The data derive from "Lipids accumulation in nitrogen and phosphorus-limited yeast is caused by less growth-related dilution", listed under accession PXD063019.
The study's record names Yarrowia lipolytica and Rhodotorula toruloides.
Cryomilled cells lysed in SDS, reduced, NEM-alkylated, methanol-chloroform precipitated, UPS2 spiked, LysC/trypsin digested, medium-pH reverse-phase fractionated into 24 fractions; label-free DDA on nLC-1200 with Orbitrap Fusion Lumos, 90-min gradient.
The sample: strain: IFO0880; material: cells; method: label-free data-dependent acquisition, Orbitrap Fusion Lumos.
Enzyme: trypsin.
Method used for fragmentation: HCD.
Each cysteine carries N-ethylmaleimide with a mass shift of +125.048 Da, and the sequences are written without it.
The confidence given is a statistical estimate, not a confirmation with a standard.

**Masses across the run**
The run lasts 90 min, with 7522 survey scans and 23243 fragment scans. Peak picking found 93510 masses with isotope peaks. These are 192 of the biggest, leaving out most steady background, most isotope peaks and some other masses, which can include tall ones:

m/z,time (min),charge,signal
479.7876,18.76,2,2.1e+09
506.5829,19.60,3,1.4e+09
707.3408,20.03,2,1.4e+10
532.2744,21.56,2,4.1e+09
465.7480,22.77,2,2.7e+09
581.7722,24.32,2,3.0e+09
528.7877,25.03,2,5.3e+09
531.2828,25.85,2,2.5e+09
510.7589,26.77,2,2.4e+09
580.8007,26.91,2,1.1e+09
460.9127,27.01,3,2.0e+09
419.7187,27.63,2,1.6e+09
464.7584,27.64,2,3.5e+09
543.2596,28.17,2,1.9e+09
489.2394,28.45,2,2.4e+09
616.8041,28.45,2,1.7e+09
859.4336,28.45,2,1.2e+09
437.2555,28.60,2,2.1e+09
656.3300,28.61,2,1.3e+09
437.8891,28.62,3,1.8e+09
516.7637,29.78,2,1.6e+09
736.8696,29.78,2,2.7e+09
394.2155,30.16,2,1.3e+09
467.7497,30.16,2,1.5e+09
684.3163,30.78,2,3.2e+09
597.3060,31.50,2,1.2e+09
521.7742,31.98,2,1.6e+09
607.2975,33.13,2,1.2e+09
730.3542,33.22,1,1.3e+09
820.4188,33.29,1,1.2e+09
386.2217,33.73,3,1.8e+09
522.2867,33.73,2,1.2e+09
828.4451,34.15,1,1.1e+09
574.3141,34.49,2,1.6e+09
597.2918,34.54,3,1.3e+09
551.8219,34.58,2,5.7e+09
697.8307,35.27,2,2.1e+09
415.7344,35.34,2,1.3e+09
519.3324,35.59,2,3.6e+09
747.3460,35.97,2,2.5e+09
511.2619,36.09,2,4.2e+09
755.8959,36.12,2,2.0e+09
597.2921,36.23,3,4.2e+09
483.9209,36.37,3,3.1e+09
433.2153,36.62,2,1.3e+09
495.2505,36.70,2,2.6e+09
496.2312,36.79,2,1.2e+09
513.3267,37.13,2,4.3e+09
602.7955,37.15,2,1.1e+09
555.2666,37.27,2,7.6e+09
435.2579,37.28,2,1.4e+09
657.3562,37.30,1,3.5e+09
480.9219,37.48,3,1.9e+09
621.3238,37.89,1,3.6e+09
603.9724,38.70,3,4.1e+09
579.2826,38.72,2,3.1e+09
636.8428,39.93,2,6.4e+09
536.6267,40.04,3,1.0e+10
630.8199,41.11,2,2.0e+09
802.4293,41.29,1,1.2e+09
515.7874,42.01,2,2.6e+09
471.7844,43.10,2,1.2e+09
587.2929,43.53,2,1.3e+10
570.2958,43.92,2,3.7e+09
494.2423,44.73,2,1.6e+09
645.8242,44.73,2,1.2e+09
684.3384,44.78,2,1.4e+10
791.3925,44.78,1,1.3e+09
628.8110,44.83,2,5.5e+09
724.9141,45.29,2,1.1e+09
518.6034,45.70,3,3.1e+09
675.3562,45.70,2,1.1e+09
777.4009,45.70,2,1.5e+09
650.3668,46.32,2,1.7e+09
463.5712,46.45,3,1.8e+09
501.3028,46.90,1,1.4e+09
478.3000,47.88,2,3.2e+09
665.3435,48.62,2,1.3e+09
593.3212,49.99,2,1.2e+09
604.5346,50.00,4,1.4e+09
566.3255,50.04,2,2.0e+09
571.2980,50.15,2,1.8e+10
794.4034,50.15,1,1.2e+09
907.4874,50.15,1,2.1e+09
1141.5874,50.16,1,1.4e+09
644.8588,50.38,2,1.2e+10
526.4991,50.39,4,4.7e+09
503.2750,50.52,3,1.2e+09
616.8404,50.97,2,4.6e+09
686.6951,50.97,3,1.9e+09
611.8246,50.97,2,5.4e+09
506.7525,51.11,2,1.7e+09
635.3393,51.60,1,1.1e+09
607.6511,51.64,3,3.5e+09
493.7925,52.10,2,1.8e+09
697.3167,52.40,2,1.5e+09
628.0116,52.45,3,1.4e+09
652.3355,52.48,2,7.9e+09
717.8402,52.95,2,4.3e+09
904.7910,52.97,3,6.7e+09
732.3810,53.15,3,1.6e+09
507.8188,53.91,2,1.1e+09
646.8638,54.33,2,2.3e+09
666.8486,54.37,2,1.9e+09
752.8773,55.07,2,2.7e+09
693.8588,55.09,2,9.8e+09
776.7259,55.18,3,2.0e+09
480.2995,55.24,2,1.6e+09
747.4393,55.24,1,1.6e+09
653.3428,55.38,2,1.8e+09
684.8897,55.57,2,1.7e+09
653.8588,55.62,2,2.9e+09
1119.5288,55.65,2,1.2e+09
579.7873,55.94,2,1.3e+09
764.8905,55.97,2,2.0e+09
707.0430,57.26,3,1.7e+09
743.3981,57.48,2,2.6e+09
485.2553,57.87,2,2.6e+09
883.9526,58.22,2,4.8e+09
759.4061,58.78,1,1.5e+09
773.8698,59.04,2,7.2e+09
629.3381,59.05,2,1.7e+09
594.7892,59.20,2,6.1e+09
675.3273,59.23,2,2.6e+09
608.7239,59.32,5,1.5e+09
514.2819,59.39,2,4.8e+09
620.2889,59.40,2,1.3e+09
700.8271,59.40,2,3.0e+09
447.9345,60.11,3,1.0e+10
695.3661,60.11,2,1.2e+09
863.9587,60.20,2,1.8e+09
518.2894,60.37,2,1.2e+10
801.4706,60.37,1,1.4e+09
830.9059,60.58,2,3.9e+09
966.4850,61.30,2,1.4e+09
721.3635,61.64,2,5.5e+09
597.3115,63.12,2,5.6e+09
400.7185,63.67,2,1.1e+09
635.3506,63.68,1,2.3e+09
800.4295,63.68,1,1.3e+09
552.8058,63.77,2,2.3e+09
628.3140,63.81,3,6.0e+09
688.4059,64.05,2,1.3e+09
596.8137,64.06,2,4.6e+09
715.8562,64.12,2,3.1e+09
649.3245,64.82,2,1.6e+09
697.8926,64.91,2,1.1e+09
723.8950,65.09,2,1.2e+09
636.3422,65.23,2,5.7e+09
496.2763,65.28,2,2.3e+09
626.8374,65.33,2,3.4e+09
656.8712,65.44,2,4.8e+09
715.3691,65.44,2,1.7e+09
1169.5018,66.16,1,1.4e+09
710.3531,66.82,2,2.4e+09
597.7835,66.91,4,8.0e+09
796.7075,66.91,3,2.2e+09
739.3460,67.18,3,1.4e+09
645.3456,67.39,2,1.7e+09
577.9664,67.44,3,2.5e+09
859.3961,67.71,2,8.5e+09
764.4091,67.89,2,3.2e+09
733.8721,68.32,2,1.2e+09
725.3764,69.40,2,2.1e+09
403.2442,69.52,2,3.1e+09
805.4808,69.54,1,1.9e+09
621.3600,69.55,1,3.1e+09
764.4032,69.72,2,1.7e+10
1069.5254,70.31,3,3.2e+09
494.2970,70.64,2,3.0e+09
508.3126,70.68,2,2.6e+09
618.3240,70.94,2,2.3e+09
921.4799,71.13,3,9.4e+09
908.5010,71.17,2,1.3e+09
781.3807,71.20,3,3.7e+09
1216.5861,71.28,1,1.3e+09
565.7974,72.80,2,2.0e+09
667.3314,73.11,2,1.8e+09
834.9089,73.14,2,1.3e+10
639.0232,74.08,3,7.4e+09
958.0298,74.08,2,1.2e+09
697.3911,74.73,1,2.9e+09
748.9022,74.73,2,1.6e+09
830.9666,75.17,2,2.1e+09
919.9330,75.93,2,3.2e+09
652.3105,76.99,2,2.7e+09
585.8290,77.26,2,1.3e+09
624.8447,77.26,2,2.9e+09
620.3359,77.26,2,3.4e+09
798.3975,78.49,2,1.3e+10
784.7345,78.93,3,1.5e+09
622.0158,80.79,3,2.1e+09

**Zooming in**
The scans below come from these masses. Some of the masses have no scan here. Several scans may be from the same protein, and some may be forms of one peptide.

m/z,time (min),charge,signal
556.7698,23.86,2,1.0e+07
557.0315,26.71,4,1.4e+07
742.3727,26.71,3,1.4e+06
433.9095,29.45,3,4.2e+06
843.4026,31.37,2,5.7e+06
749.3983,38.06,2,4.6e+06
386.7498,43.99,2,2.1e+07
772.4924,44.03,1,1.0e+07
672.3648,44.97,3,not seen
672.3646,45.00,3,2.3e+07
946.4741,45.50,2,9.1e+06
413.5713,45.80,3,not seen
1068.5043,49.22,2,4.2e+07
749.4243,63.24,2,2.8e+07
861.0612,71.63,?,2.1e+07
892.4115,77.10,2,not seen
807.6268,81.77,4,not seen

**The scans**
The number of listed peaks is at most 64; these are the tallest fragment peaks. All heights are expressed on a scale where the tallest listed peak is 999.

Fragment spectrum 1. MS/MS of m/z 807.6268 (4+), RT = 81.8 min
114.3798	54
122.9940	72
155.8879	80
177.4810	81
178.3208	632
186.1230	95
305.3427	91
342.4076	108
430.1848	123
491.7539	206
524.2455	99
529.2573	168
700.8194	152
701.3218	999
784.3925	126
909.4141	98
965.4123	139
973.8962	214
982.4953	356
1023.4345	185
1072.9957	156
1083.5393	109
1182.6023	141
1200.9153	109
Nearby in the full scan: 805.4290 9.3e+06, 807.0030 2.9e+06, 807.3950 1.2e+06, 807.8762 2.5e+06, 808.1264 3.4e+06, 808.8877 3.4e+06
Shortlist:
1. NNFCDASPHDPGSHTVAAVVTPTFLDFSR, toss-up
Source protein: Uncharacterized protein conserved in bacteria (DUF2237)-domain containing protein (AAT19DRAFT_13185, A0A2T0ADU2), if the peptide is right
Annotated peaks:
m/z 491.75: y8++
m/z 524.25: y4+
m/z 784.39: y6+
m/z 965.41: b18-NH3++
m/z 973.90: b18++
m/z 982.50: y8+
m/z 1023.43: b19++
m/z 1073.00: b20++
m/z 1083.54: y9+
m/z 1182.60: y10+

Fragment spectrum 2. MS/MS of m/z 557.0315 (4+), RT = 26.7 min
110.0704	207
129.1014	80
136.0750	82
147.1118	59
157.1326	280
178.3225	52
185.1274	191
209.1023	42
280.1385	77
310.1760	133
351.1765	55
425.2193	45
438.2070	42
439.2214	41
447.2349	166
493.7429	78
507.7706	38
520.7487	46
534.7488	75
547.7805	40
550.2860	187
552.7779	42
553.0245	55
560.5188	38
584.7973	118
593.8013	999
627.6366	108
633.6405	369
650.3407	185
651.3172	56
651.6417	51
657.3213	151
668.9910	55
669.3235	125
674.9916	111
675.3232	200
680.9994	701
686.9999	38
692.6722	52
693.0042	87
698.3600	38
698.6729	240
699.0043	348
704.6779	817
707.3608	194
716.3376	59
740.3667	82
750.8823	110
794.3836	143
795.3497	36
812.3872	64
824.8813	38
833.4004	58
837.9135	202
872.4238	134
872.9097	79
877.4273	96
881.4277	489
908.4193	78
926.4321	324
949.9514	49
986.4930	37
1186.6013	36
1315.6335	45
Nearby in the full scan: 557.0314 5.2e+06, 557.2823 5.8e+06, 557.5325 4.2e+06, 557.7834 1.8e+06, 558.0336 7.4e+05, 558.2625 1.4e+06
Shortlist:
1. LAAAHSSSSNISLNRPGDHYK, near certain
Source protein: Ribosome 60S biogenesis N-terminal-domain containing protein (FGENESH: predicted gene_10.291, A0A0K3CKV2)
Annotated peaks:
m/z 110.07: Imm-H
m/z 129.10: y1-H2O+
m/z 136.08: Imm-Y
m/z 147.11: y1+
m/z 157.13: a2+
m/z 185.13: b2+
m/z 209.10: internal AH
m/z 280.14: internal AAH
m/z 310.18: y2+
m/z 351.18: internal AAAH
m/z 447.23: y3+
m/z 493.74: y8++
m/z 550.29: y9++
m/z 552.78: precursor-NH3++++
m/z 553.02: precursor-NH3++++ isotope
m/z 584.80: y10-H2O++
m/z 593.80: y10++
m/z 633.64: y17+++
m/z 650.34: y11++
m/z 657.32: y18+++
m/z 681.00: y19+++
m/z 698.36: y12-H2O++
m/z 704.68: y20+++
m/z 707.36: y12++
m/z 716.34: y6+
m/z 750.88: y13++
m/z 812.39: b9+
m/z 837.91: y15++
m/z 872.91: y16-NH3++
m/z 881.43: y16++
m/z 908.42: b10-H2O+
m/z 926.43: b10+
m/z 949.95: y17++
m/z 1186.60: y10+

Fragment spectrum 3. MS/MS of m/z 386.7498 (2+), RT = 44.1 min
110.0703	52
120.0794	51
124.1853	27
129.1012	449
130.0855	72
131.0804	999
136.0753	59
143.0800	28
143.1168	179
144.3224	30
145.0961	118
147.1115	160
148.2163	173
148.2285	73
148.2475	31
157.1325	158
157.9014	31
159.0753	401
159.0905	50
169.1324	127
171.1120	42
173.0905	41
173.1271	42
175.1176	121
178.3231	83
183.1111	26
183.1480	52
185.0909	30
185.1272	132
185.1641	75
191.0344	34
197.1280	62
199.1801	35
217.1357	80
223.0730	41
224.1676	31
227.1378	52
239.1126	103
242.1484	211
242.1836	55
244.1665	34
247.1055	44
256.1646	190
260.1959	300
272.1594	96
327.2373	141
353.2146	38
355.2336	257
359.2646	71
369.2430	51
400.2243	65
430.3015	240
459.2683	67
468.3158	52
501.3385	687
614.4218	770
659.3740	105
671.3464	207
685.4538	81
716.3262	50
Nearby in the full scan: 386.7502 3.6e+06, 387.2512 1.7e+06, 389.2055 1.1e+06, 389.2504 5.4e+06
Shortlist:
1. SALAAVIK, near certain
Source protein: Ribosome 60S biogenesis N-terminal-domain containing protein (FGENESH: predicted gene_10.291, A0A0K3CKV2)
Annotated peaks:
m/z 129.10: y1-H2O+
m/z 130.09: y1-NH3+
m/z 131.08: a2+
m/z 143.08: internal AA
m/z 143.12: internal AV-CO
m/z 147.11: y1+
m/z 157.13: internal AL-CO
m/z 159.08: b2+
m/z 171.11: internal AV
m/z 185.13: internal AL
m/z 242.15: internal AAV
m/z 242.18: y2-H2O+
m/z 244.17: a3+
m/z 256.16: internal ALA
m/z 260.20: y2+
m/z 272.16: b3+
m/z 355.23: internal LAAV
m/z 359.26: y3+
m/z 430.30: y4+
m/z 501.34: y5+
m/z 614.42: y6+
m/z 685.45: y7+

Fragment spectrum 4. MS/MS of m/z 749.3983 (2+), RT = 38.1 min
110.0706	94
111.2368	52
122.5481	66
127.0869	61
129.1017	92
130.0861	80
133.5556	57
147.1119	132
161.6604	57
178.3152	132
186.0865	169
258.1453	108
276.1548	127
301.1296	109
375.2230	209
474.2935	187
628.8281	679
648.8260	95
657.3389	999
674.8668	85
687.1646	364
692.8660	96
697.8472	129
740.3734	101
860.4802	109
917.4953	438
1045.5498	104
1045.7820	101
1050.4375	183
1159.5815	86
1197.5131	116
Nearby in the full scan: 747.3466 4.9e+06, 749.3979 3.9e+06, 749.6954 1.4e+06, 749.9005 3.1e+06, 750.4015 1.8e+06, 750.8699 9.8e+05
Shortlist:
1. LAGPGGQGGETVVVEK, near certain
Source protein: BY PROTMAP: gi|342320670|gb|EGU12609.1| Proteophosphoglycan ppg4 [Rhodotorula glutinis ATCC 204091] (FGENESH: predicted gene_1.681, A0A0K3C8L8)
Annotated peaks:
m/z 129.10: y1-H2O+
m/z 130.09: y1-NH3+
m/z 147.11: y1+
m/z 186.09: internal GQ
m/z 258.15: y2-H2O+
m/z 276.15: y2+
m/z 375.22: y3+
m/z 474.29: y4+
m/z 628.83: y13++
m/z 648.83: y14-NH3++
m/z 657.34: y14++
m/z 692.87: y15++
m/z 860.48: y8+
m/z 917.50: y9+
m/z 1045.55: y10+
m/z 1159.58: y12+

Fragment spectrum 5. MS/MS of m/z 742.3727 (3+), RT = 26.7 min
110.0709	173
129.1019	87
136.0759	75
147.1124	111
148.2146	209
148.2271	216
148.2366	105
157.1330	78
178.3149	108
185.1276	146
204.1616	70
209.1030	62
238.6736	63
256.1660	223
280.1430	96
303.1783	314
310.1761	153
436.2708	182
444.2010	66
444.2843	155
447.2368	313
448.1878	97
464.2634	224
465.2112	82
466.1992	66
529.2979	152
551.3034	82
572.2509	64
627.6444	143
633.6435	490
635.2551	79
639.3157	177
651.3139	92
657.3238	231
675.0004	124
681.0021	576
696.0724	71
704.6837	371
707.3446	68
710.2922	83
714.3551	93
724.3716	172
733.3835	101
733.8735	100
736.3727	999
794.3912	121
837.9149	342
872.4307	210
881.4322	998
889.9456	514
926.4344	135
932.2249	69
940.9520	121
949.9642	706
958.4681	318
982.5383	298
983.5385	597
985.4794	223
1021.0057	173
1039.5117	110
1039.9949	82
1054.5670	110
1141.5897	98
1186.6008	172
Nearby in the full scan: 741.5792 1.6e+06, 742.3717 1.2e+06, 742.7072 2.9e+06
The same neutral mass as scan 2, at another charge and at about the same time. The peaks in common include that scan's y3+, y10+, y15++, y16++, y17++, y18+++, y19+++ and y20+++.
Shortlist:
1. LAAAHSSSSNISLNRPGDHYK, near certain
Source protein: Ribosome 60S biogenesis N-terminal-domain containing protein (FGENESH: predicted gene_10.291, A0A0K3CKV2)
Annotated peaks:
m/z 110.07: Imm-H
m/z 129.10: y1-H2O+
m/z 136.08: Imm-Y
m/z 147.11: y1+
m/z 157.13: a2+
m/z 185.13: b2+
m/z 209.10: internal AH
m/z 256.17: b3+
m/z 280.14: internal AAH
m/z 310.18: y2+
m/z 436.27: a5+
m/z 447.24: y3+
m/z 464.26: b5+
m/z 551.30: b6+
m/z 657.32: y18+++
m/z 681.00: y19+++
m/z 704.68: y20+++
m/z 707.34: b8-H2O+
m/z 736.37: precursor-H2O+++
m/z 794.39: y14++
m/z 837.91: y15++
m/z 872.43: y7+
m/z 881.43: y16++
m/z 889.95: b18++
m/z 926.43: b10+
m/z 940.95: y17-H2O++
m/z 949.96: y17++
m/z 958.47: b19++
m/z 985.48: y18++
m/z 1021.01: y19++
m/z 1039.51: b11+
m/z 1039.99: b20++
m/z 1186.60: y10+

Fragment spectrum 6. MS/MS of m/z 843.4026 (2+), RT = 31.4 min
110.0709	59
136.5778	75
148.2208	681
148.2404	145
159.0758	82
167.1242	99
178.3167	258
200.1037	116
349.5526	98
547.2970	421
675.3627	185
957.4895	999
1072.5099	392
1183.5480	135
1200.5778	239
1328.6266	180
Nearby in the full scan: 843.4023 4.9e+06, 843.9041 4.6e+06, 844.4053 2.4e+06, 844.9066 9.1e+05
Shortlist:
1. SAAQQQDPNAGAPFQR, very likely
Source protein: Golgi apyrase (Rt10032_c02g0937, A0A511K992)
Annotated peaks:
m/z 159.08: b2+
m/z 200.10: internal AQ
m/z 547.30: y4+
m/z 675.36: y6+
m/z 957.49: y9+
m/z 1072.51: y10+
m/z 1183.55: y11-NH3+
m/z 1200.58: y11+
m/z 1328.63: y12+

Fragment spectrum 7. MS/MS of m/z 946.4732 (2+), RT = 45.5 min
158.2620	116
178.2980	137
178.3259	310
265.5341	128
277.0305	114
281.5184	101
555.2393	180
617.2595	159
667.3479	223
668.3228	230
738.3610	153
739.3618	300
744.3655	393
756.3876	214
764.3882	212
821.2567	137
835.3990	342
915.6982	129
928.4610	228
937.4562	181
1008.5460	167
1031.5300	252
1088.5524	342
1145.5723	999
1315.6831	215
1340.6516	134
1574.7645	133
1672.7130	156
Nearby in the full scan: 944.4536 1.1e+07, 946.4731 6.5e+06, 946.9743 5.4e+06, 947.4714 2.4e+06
Shortlist:
1. LYGENGLGGPVASSSASPTK, very likely
Source protein: Proteophosphoglycan 5 (FGENESH: predicted gene_5.364, A0A0K3CDH1)
Annotated peaks:
m/z 617.26: b6-NH3+
m/z 835.40: y9+
m/z 937.46: precursor-H2O++
m/z 1031.53: y11+
m/z 1088.55: y12+
m/z 1145.57: y13+
m/z 1315.68: y15+

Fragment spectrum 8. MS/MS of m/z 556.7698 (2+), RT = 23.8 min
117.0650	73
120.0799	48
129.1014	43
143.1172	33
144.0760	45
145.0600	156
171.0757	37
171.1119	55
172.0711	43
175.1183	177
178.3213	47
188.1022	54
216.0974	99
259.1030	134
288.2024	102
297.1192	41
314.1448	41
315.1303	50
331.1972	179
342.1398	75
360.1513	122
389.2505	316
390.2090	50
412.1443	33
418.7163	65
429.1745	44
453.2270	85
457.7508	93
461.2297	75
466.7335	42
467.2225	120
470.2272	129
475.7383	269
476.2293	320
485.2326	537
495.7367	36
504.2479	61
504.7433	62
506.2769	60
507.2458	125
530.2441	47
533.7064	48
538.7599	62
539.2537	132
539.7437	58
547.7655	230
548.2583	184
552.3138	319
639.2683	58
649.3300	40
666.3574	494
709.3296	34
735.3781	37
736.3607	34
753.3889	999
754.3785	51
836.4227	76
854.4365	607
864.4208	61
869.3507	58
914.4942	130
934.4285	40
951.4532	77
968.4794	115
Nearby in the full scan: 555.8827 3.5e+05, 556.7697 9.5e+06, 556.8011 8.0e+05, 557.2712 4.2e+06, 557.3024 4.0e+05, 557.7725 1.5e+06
Shortlist:
1. SGNTSNYTLR, near certain
Source protein: BY PROTMAP: gi|472584437|gb|EMS22031.1| vacuolar import and degradation protein [Rhodosporidium toruloides NP11] (FGENESH: predicted gene_17.169, A0A0K3CSF1)
Annotated peaks:
m/z 117.07: a2+
m/z 144.08: internal GN-CO
m/z 145.06: b2+
m/z 172.07: internal GN
m/z 175.12: y1+
m/z 188.10: internal NT-CO
m/z 216.10: internal NT
m/z 259.10: b3+
m/z 288.20: y2+
m/z 342.14: b4-H2O+
m/z 360.15: b4+
m/z 389.25: y3+
m/z 418.72: y7-H2O++
m/z 429.17: b5-H2O+
m/z 475.74: y8-H2O++
m/z 476.23: y8-NH3++
m/z 504.25: y9-H2O++
m/z 504.74: y9-NH3++
m/z 547.77: precursor-H2O++
m/z 548.26: precursor-NH3++
m/z 552.31: y4+
m/z 649.33: y5-NH3+
m/z 666.36: y5+
m/z 735.38: y6-H2O+
m/z 736.36: y6-NH3+
m/z 753.39: y6+
m/z 836.42: y7-H2O+
m/z 854.44: y7+
m/z 951.45: y8-NH3+
m/z 968.48: y8+

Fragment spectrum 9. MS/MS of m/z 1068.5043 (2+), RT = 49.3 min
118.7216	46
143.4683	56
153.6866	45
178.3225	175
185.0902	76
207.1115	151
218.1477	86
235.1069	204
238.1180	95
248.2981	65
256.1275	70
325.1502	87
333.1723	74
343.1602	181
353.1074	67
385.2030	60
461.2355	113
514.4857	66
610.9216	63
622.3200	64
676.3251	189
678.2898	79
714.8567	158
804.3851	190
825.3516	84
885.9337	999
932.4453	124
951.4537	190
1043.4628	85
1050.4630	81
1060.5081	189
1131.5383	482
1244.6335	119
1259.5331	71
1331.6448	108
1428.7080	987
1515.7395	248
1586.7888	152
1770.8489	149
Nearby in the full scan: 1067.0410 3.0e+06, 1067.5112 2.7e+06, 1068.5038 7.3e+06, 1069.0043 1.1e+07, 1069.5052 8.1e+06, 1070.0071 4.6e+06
Shortlist:
1. SFMPSASPSLAQQQSQQDAK, near certain
Source protein: Peroxisomal targeting signal receptor (FGENESH: predicted gene_11.243, A0A0K3CRU3)
Annotated peaks:
m/z 185.09: internal PS
m/z 207.11: a2+
m/z 218.15: y2+
m/z 235.11: b2+
m/z 238.12: internal PSA-H2O
m/z 256.13: internal PSA
m/z 333.17: y3+
m/z 343.16: internal PSAS
m/z 461.24: y4+
m/z 676.33: y6+
m/z 714.86: y13++
m/z 804.39: y7+
m/z 885.93: y17++
m/z 932.45: y8+
m/z 951.45: y18++
m/z 1043.46: y9-NH3+
m/z 1060.51: y9+
m/z 1131.54: y10+
m/z 1244.63: y11+
m/z 1331.64: y12+
m/z 1428.71: y13+
m/z 1515.74: y14+
m/z 1586.79: y15+
m/z 1770.85: y17+

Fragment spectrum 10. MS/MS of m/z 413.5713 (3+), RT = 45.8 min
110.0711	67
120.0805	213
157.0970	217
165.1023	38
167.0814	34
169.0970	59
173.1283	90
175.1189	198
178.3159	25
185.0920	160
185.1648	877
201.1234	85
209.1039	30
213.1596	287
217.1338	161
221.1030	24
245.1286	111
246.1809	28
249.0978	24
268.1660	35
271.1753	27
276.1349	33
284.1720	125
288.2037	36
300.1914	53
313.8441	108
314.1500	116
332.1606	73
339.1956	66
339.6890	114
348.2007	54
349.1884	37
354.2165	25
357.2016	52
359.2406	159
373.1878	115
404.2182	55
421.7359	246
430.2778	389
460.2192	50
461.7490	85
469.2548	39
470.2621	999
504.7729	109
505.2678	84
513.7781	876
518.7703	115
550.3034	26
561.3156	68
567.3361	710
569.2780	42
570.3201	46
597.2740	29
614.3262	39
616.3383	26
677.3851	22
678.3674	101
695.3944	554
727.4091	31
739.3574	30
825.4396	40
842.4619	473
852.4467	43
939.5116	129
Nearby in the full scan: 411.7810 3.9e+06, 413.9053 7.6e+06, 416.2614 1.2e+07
Shortlist:
1. VLSPFQHAAIR, near certain
Source protein: a variant or close relative of Golgi apyrase (Rt10032_c02g0937, A0A511K992)
Annotated peaks:
m/z 110.07: Imm-H
m/z 120.08: Imm-F
m/z 157.10: internal SP-CO
m/z 167.08: internal SP-H2O
m/z 173.13: internal LS-CO
m/z 175.12: y1+
m/z 185.09: internal SP
m/z 185.16: a2+
m/z 201.12: internal LS
m/z 209.10: internal HA
m/z 213.16: b2+
m/z 217.13: internal PF-CO
m/z 245.13: internal PF
m/z 271.18: y2-NH3+
m/z 276.13: internal FQ
m/z 284.17: y5++
m/z 288.20: y2+
m/z 300.19: b3+
m/z 313.84: y8+++
m/z 314.15: internal SPF-H2O
m/z 332.16: internal SPF
m/z 339.69: y6-NH3++
m/z 348.20: y6++
m/z 359.24: y3+
m/z 373.19: internal PFQ
m/z 421.74: y7++
m/z 430.28: y4+
m/z 460.22: internal SPFQ
m/z 461.75: y8-NH3++
m/z 470.26: y8++
m/z 504.77: y9-H2O++
m/z 505.27: y9-NH3++
m/z 513.78: y9++
m/z 561.32: y10-H2O++
m/z 567.34: y5+
m/z 570.32: y10++
m/z 678.37: y6-NH3+
m/z 695.39: y6+
m/z 825.44: y7-NH3+
m/z 842.46: y7+
m/z 939.51: y8+

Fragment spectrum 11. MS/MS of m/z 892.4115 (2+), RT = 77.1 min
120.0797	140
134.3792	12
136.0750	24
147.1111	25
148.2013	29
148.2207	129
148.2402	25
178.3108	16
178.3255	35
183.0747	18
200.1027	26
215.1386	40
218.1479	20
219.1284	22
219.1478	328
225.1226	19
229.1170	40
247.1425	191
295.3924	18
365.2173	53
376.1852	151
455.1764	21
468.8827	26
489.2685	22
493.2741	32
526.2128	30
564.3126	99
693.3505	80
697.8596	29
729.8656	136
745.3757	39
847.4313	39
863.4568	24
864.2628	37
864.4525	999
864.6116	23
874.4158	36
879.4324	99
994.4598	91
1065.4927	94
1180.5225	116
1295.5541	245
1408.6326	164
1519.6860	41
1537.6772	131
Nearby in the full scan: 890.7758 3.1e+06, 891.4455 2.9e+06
Shortlist:
1. FVELDDADWEAQFAK, near certain
Source protein: Peroxisomal targeting signal receptor (FGENESH: predicted gene_11.243, A0A0K3CRU3)
Annotated peaks:
m/z 120.08: Imm-F
m/z 147.11: y1+
m/z 200.10: internal AQ
m/z 218.15: y2+
m/z 219.15: a2+
m/z 229.12: internal VE
m/z 247.14: b2+
m/z 365.22: y3+
m/z 376.19: b3+
m/z 489.27: b4+
m/z 493.27: y4+
m/z 564.31: y5+
m/z 693.35: y6+
m/z 879.43: y7+
m/z 994.46: y8+
m/z 1065.49: y9+
m/z 1180.52: y10+
m/z 1295.55: y11+
m/z 1408.63: y12+
m/z 1537.68: y13+

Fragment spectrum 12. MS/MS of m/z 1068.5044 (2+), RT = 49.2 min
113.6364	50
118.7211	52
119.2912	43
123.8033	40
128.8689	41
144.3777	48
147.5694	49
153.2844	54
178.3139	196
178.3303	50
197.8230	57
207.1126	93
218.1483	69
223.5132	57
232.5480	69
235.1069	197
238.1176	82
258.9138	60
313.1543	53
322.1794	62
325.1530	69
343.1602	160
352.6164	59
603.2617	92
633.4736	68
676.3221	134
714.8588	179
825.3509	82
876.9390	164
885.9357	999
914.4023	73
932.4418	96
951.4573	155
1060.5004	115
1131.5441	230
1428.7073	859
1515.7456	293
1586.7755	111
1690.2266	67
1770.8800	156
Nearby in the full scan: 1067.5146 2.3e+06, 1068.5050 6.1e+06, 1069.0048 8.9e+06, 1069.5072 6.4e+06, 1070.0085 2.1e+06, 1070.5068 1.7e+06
Same precursor as scan 9 and at about the same time. Recurring here: that scan's y10+, y13+, y13++, y14+, y15+, y17+, y17++ and y18++.
Shortlist:
1. SFMPSASPSLAQQQSQQDAK, near certain
Source protein: Peroxisomal targeting signal receptor (FGENESH: predicted gene_11.243, A0A0K3CRU3)
Annotated peaks:
m/z 207.11: a2+
m/z 218.15: y2+
m/z 235.11: b2+
m/z 343.16: internal PSAS
m/z 603.26: b6-H2O+
m/z 676.32: y6+
m/z 714.86: y13++
m/z 876.94: y17-H2O++
m/z 885.94: y17++
m/z 932.44: y8+
m/z 951.46: y18++
m/z 1060.50: y9+
m/z 1131.54: y10+
m/z 1428.71: y13+
m/z 1515.75: y14+
m/z 1586.78: y15+
m/z 1770.88: y17+

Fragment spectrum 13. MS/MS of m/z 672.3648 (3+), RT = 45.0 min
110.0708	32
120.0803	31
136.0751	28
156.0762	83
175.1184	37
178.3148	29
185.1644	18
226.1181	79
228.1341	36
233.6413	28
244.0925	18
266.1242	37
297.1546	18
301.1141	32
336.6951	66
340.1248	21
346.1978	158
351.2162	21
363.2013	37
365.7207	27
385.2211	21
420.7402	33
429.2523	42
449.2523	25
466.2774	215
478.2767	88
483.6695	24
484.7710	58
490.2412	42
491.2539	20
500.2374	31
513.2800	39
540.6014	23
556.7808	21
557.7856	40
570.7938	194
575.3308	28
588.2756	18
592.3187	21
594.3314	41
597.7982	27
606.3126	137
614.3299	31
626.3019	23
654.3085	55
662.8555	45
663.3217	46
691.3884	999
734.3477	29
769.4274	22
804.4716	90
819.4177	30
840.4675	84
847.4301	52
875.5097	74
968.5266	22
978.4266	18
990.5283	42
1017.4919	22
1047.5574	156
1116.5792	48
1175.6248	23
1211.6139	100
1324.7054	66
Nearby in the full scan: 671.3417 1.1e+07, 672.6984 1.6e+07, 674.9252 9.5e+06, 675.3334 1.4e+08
Shortlist:
1. IVHQPPPAQGDALPQPPRP, near certain
Source protein: Proteophosphoglycan 5 (FGENESH: predicted gene_5.364, A0A0K3CDH1)
Annotated peaks:
m/z 110.07: Imm-H
m/z 185.16: a2+
m/z 226.12: internal QP
m/z 233.64: y4++
m/z 244.09: internal GDA
m/z 266.12: internal HQ
m/z 297.15: internal PAQ
m/z 301.11: internal QGD
m/z 336.70: b6++
m/z 346.20: y6++
m/z 351.22: y3-H2O+
m/z 363.20: internal PPPA
m/z 385.22: b7++
m/z 420.74: b8++
m/z 449.25: y4-NH3+
m/z 466.28: y4+
m/z 478.28: b4+
m/z 484.77: b9++
m/z 513.28: b10++
m/z 570.79: b11++
m/z 575.33: b5+
m/z 594.33: y5+
m/z 597.80: b12-NH3++
m/z 606.31: b12++
m/z 662.86: b13++
m/z 691.39: y6+
m/z 804.47: y7+
m/z 840.47: b8+
m/z 875.51: y8+
m/z 968.53: b9+
m/z 990.53: y9+
m/z 1047.56: y10+
m/z 1175.62: y11+
m/z 1211.61: b12+
m/z 1324.71: b13+

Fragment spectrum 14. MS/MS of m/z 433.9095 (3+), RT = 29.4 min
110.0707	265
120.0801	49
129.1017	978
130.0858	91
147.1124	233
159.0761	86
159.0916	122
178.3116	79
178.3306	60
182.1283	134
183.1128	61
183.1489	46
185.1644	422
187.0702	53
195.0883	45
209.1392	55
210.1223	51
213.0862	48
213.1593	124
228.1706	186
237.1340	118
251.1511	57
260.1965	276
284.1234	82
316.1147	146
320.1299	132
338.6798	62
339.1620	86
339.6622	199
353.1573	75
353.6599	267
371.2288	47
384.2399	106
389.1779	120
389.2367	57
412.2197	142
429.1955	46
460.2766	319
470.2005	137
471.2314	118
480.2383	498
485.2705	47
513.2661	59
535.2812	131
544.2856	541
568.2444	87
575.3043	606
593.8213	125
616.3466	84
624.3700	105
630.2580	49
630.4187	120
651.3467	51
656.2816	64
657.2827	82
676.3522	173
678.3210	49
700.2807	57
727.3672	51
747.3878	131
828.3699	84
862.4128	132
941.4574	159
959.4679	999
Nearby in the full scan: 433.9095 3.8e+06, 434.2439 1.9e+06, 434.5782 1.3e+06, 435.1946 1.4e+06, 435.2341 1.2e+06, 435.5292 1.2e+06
Shortlist:
1. IVKPDATDAEIK, near certain
Source protein: BY PROTMAP: gi|342320670|gb|EGU12609.1| Proteophosphoglycan ppg4 [Rhodotorula glutinis ATCC 204091] (FGENESH: predicted gene_1.681, A0A0K3C8L8)
Annotated peaks:
m/z 129.10: y1-H2O+
m/z 130.09: y1-NH3+
m/z 147.11: y1+
m/z 159.08: internal DA-CO
m/z 185.16: a2+
m/z 187.07: internal DA
m/z 213.09: internal PD
m/z 213.16: b2+
m/z 228.17: internal VK
m/z 260.20: y2+
m/z 284.12: internal PDA
m/z 316.11: internal DAE
m/z 338.68: y6++
m/z 371.23: y3-H2O+
m/z 389.24: y3+
m/z 412.22: internal KPDA
m/z 429.20: internal DAEI
m/z 460.28: y4+
m/z 471.23: y9-H2O++
m/z 480.24: y9++
m/z 535.28: y10-H2O++
m/z 544.29: y10++
m/z 575.30: y5+
m/z 593.82: y11++
m/z 624.37: b6+
m/z 676.35: y6+
m/z 747.39: y7+
m/z 862.41: y8+
m/z 941.46: y9-H2O+
m/z 959.47: y9+

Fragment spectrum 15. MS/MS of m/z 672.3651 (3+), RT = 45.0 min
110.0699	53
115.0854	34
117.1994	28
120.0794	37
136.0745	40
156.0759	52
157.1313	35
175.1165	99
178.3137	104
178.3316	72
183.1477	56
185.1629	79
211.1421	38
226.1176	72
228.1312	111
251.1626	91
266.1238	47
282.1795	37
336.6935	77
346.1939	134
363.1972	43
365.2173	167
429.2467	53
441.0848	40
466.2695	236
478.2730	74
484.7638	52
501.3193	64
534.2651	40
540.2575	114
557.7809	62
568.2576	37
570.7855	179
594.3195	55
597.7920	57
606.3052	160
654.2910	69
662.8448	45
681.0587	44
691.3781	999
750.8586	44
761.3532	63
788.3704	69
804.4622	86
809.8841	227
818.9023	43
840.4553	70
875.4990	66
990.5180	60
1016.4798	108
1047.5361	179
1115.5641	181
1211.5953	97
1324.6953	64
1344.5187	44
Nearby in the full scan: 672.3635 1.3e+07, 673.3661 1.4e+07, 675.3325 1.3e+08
Same precursor as scan 13 and at about the same time. Shared peaks include that scan's b13++, y4+, y6+, y6++, y7+, y8+, y9+ and y10+.
Shortlist:
1. IVHQPPPAQGDALPQPPRP, very likely
Source protein: Proteophosphoglycan 5 (FGENESH: predicted gene_5.364, A0A0K3CDH1)
Annotated peaks:
m/z 110.07: Imm-H
m/z 183.15: internal LP-CO
m/z 185.16: a2+
m/z 211.14: internal LP
m/z 226.12: internal QP
m/z 266.12: internal HQ
m/z 282.18: internal ALP
m/z 336.69: b6++
m/z 346.19: y6++
m/z 363.20: internal PPPA
m/z 466.27: y4+
m/z 478.27: b4+
m/z 484.76: b9++
m/z 570.79: b11++
m/z 597.79: b12-NH3++
m/z 606.31: b12++
m/z 662.84: b13++
m/z 691.38: y6+
m/z 804.46: y7+
m/z 840.46: b8+
m/z 875.50: y8+
m/z 990.52: y9+
m/z 1047.54: y10+
m/z 1211.60: b12+
m/z 1324.70: b13+

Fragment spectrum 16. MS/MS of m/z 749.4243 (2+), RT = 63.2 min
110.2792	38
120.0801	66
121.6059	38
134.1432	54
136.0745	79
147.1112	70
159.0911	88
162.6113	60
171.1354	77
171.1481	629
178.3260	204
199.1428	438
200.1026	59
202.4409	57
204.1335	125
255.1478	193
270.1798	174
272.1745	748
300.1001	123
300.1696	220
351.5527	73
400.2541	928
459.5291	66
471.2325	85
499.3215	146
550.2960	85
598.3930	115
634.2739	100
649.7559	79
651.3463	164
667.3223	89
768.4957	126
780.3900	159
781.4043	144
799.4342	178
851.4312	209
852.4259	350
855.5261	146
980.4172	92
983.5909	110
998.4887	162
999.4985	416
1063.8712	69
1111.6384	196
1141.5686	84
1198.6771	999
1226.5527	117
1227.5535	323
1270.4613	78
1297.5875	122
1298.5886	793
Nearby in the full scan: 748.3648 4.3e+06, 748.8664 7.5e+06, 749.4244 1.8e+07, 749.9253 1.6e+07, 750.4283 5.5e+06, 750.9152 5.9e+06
Shortlist:
1. WISGAQSGIVVPVGK, near certain
Source protein: Proteophosphoglycan ppg4 (FGENESH: predicted gene_8.253, A0A0K3CIR5)
Annotated peaks:
m/z 147.11: y1+
m/z 159.09: Imm-W
m/z 204.13: y2+
m/z 270.18: internal GIV
m/z 272.17: a2+
m/z 300.17: b2+
m/z 400.25: y4+
m/z 499.32: y5+
m/z 598.39: y6+
m/z 768.50: y8+
m/z 855.53: y9+
m/z 983.59: y10+
m/z 1111.64: y12+
m/z 1198.68: y13+

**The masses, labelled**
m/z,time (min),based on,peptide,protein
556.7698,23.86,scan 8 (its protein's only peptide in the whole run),SGNTSNYTLR,BY PROTMAP: gi|472584437|gb|EMS22031.1| vacuolar import and degradation protein [Rhodosporidium toruloides NP11] (A0A0K3CSF1) (rests on one peptide)
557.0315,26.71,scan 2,LAAAHSSSSNISLNRPGDHYK,Ribosome 60S biogenesis N-terminal-domain containing protein (A0A0K3CKV2)
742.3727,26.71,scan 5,LAAAHSSSSNISLNRPGDHYK,Ribosome 60S biogenesis N-terminal-domain containing protein (A0A0K3CKV2)
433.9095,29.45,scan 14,IVKPDATDAEIK,BY PROTMAP: gi|342320670|gb|EGU12609.1| Proteophosphoglycan ppg4 [Rhodotorula glutinis ATCC 204091] (A0A0K3C8L8)
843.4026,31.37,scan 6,SAAQQQDPNAGAPFQR,Golgi apyrase (A0A511K992)
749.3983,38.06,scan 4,LAGPGGQGGETVVVEK,BY PROTMAP: gi|342320670|gb|EGU12609.1| Proteophosphoglycan ppg4 [Rhodotorula glutinis ATCC 204091] (A0A0K3C8L8)
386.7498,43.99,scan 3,SALAAVIK,Ribosome 60S biogenesis N-terminal-domain containing protein (A0A0K3CKV2)
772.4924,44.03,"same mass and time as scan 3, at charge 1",SALAAVIK,Ribosome 60S biogenesis N-terminal-domain containing protein (A0A0K3CKV2)
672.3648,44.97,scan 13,IVHQPPPAQGDALPQPPRP,Proteophosphoglycan 5 (A0A0K3CDH1)
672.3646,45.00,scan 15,IVHQPPPAQGDALPQPPRP,Proteophosphoglycan 5 (A0A0K3CDH1)
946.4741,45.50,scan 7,LYGENGLGGPVASSSASPTK,Proteophosphoglycan 5 (A0A0K3CDH1)
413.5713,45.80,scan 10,VLSPFQHAAIR,a variant or close relative of Golgi apyrase (A0A511K992)
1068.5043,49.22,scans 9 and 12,SFMPSASPSLAQQQSQQDAK,Peroxisomal targeting signal receptor (A0A0K3CRU3)
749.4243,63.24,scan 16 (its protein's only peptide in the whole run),WISGAQSGIVVPVGK,Proteophosphoglycan ppg4 (A0A0K3CIR5) (rests on one peptide)
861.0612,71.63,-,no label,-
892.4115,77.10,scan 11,FVELDDADWEAQFAK,Peroxisomal targeting signal receptor (A0A0K3CRU3)
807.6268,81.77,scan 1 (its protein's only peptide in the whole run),NNFCDASPHDPGSHTVAAVVTPTFLDFSR (uncertain),"Uncharacterized protein conserved in bacteria (DUF2237)-domain containing protein (A0A2T0ADU2), if the peptide is right (rests on one peptide)"

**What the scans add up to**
- Scans 2, 3 and 5: 2 peptides of Ribosome 60S biogenesis N-terminal-domain containing protein (FGENESH: predicted gene_10.291, A0A0K3CKV2). These scans cover residues 615-635 and 1564-1571 of its 1899 residues.
- Scans 4 and 14: 2 peptides of BY PROTMAP: gi|342320670|gb|EGU12609.1| Proteophosphoglycan ppg4 [Rhodotorula glutinis ATCC 204091] (FGENESH: predicted gene_1.681, A0A0K3C8L8). These scans cover residues 253-264 and 1078-1093 of its 1120 residues.
- Scans 6 and 10: 2 peptides of Golgi apyrase (Rt10032_c02g0937, A0A511K992) or of its close relatives.
- Scans 7, 13 and 15: 2 peptides of Proteophosphoglycan 5 (FGENESH: predicted gene_5.364, A0A0K3CDH1). These scans cover residues 178-197 and 819-837 of its 837 residues.
- Scans 9, 11 and 12: 2 peptides of Peroxisomal targeting signal receptor (FGENESH: predicted gene_11.243, A0A0K3CRU3). These scans cover residues 202-221 and 226-240 of its 694 residues.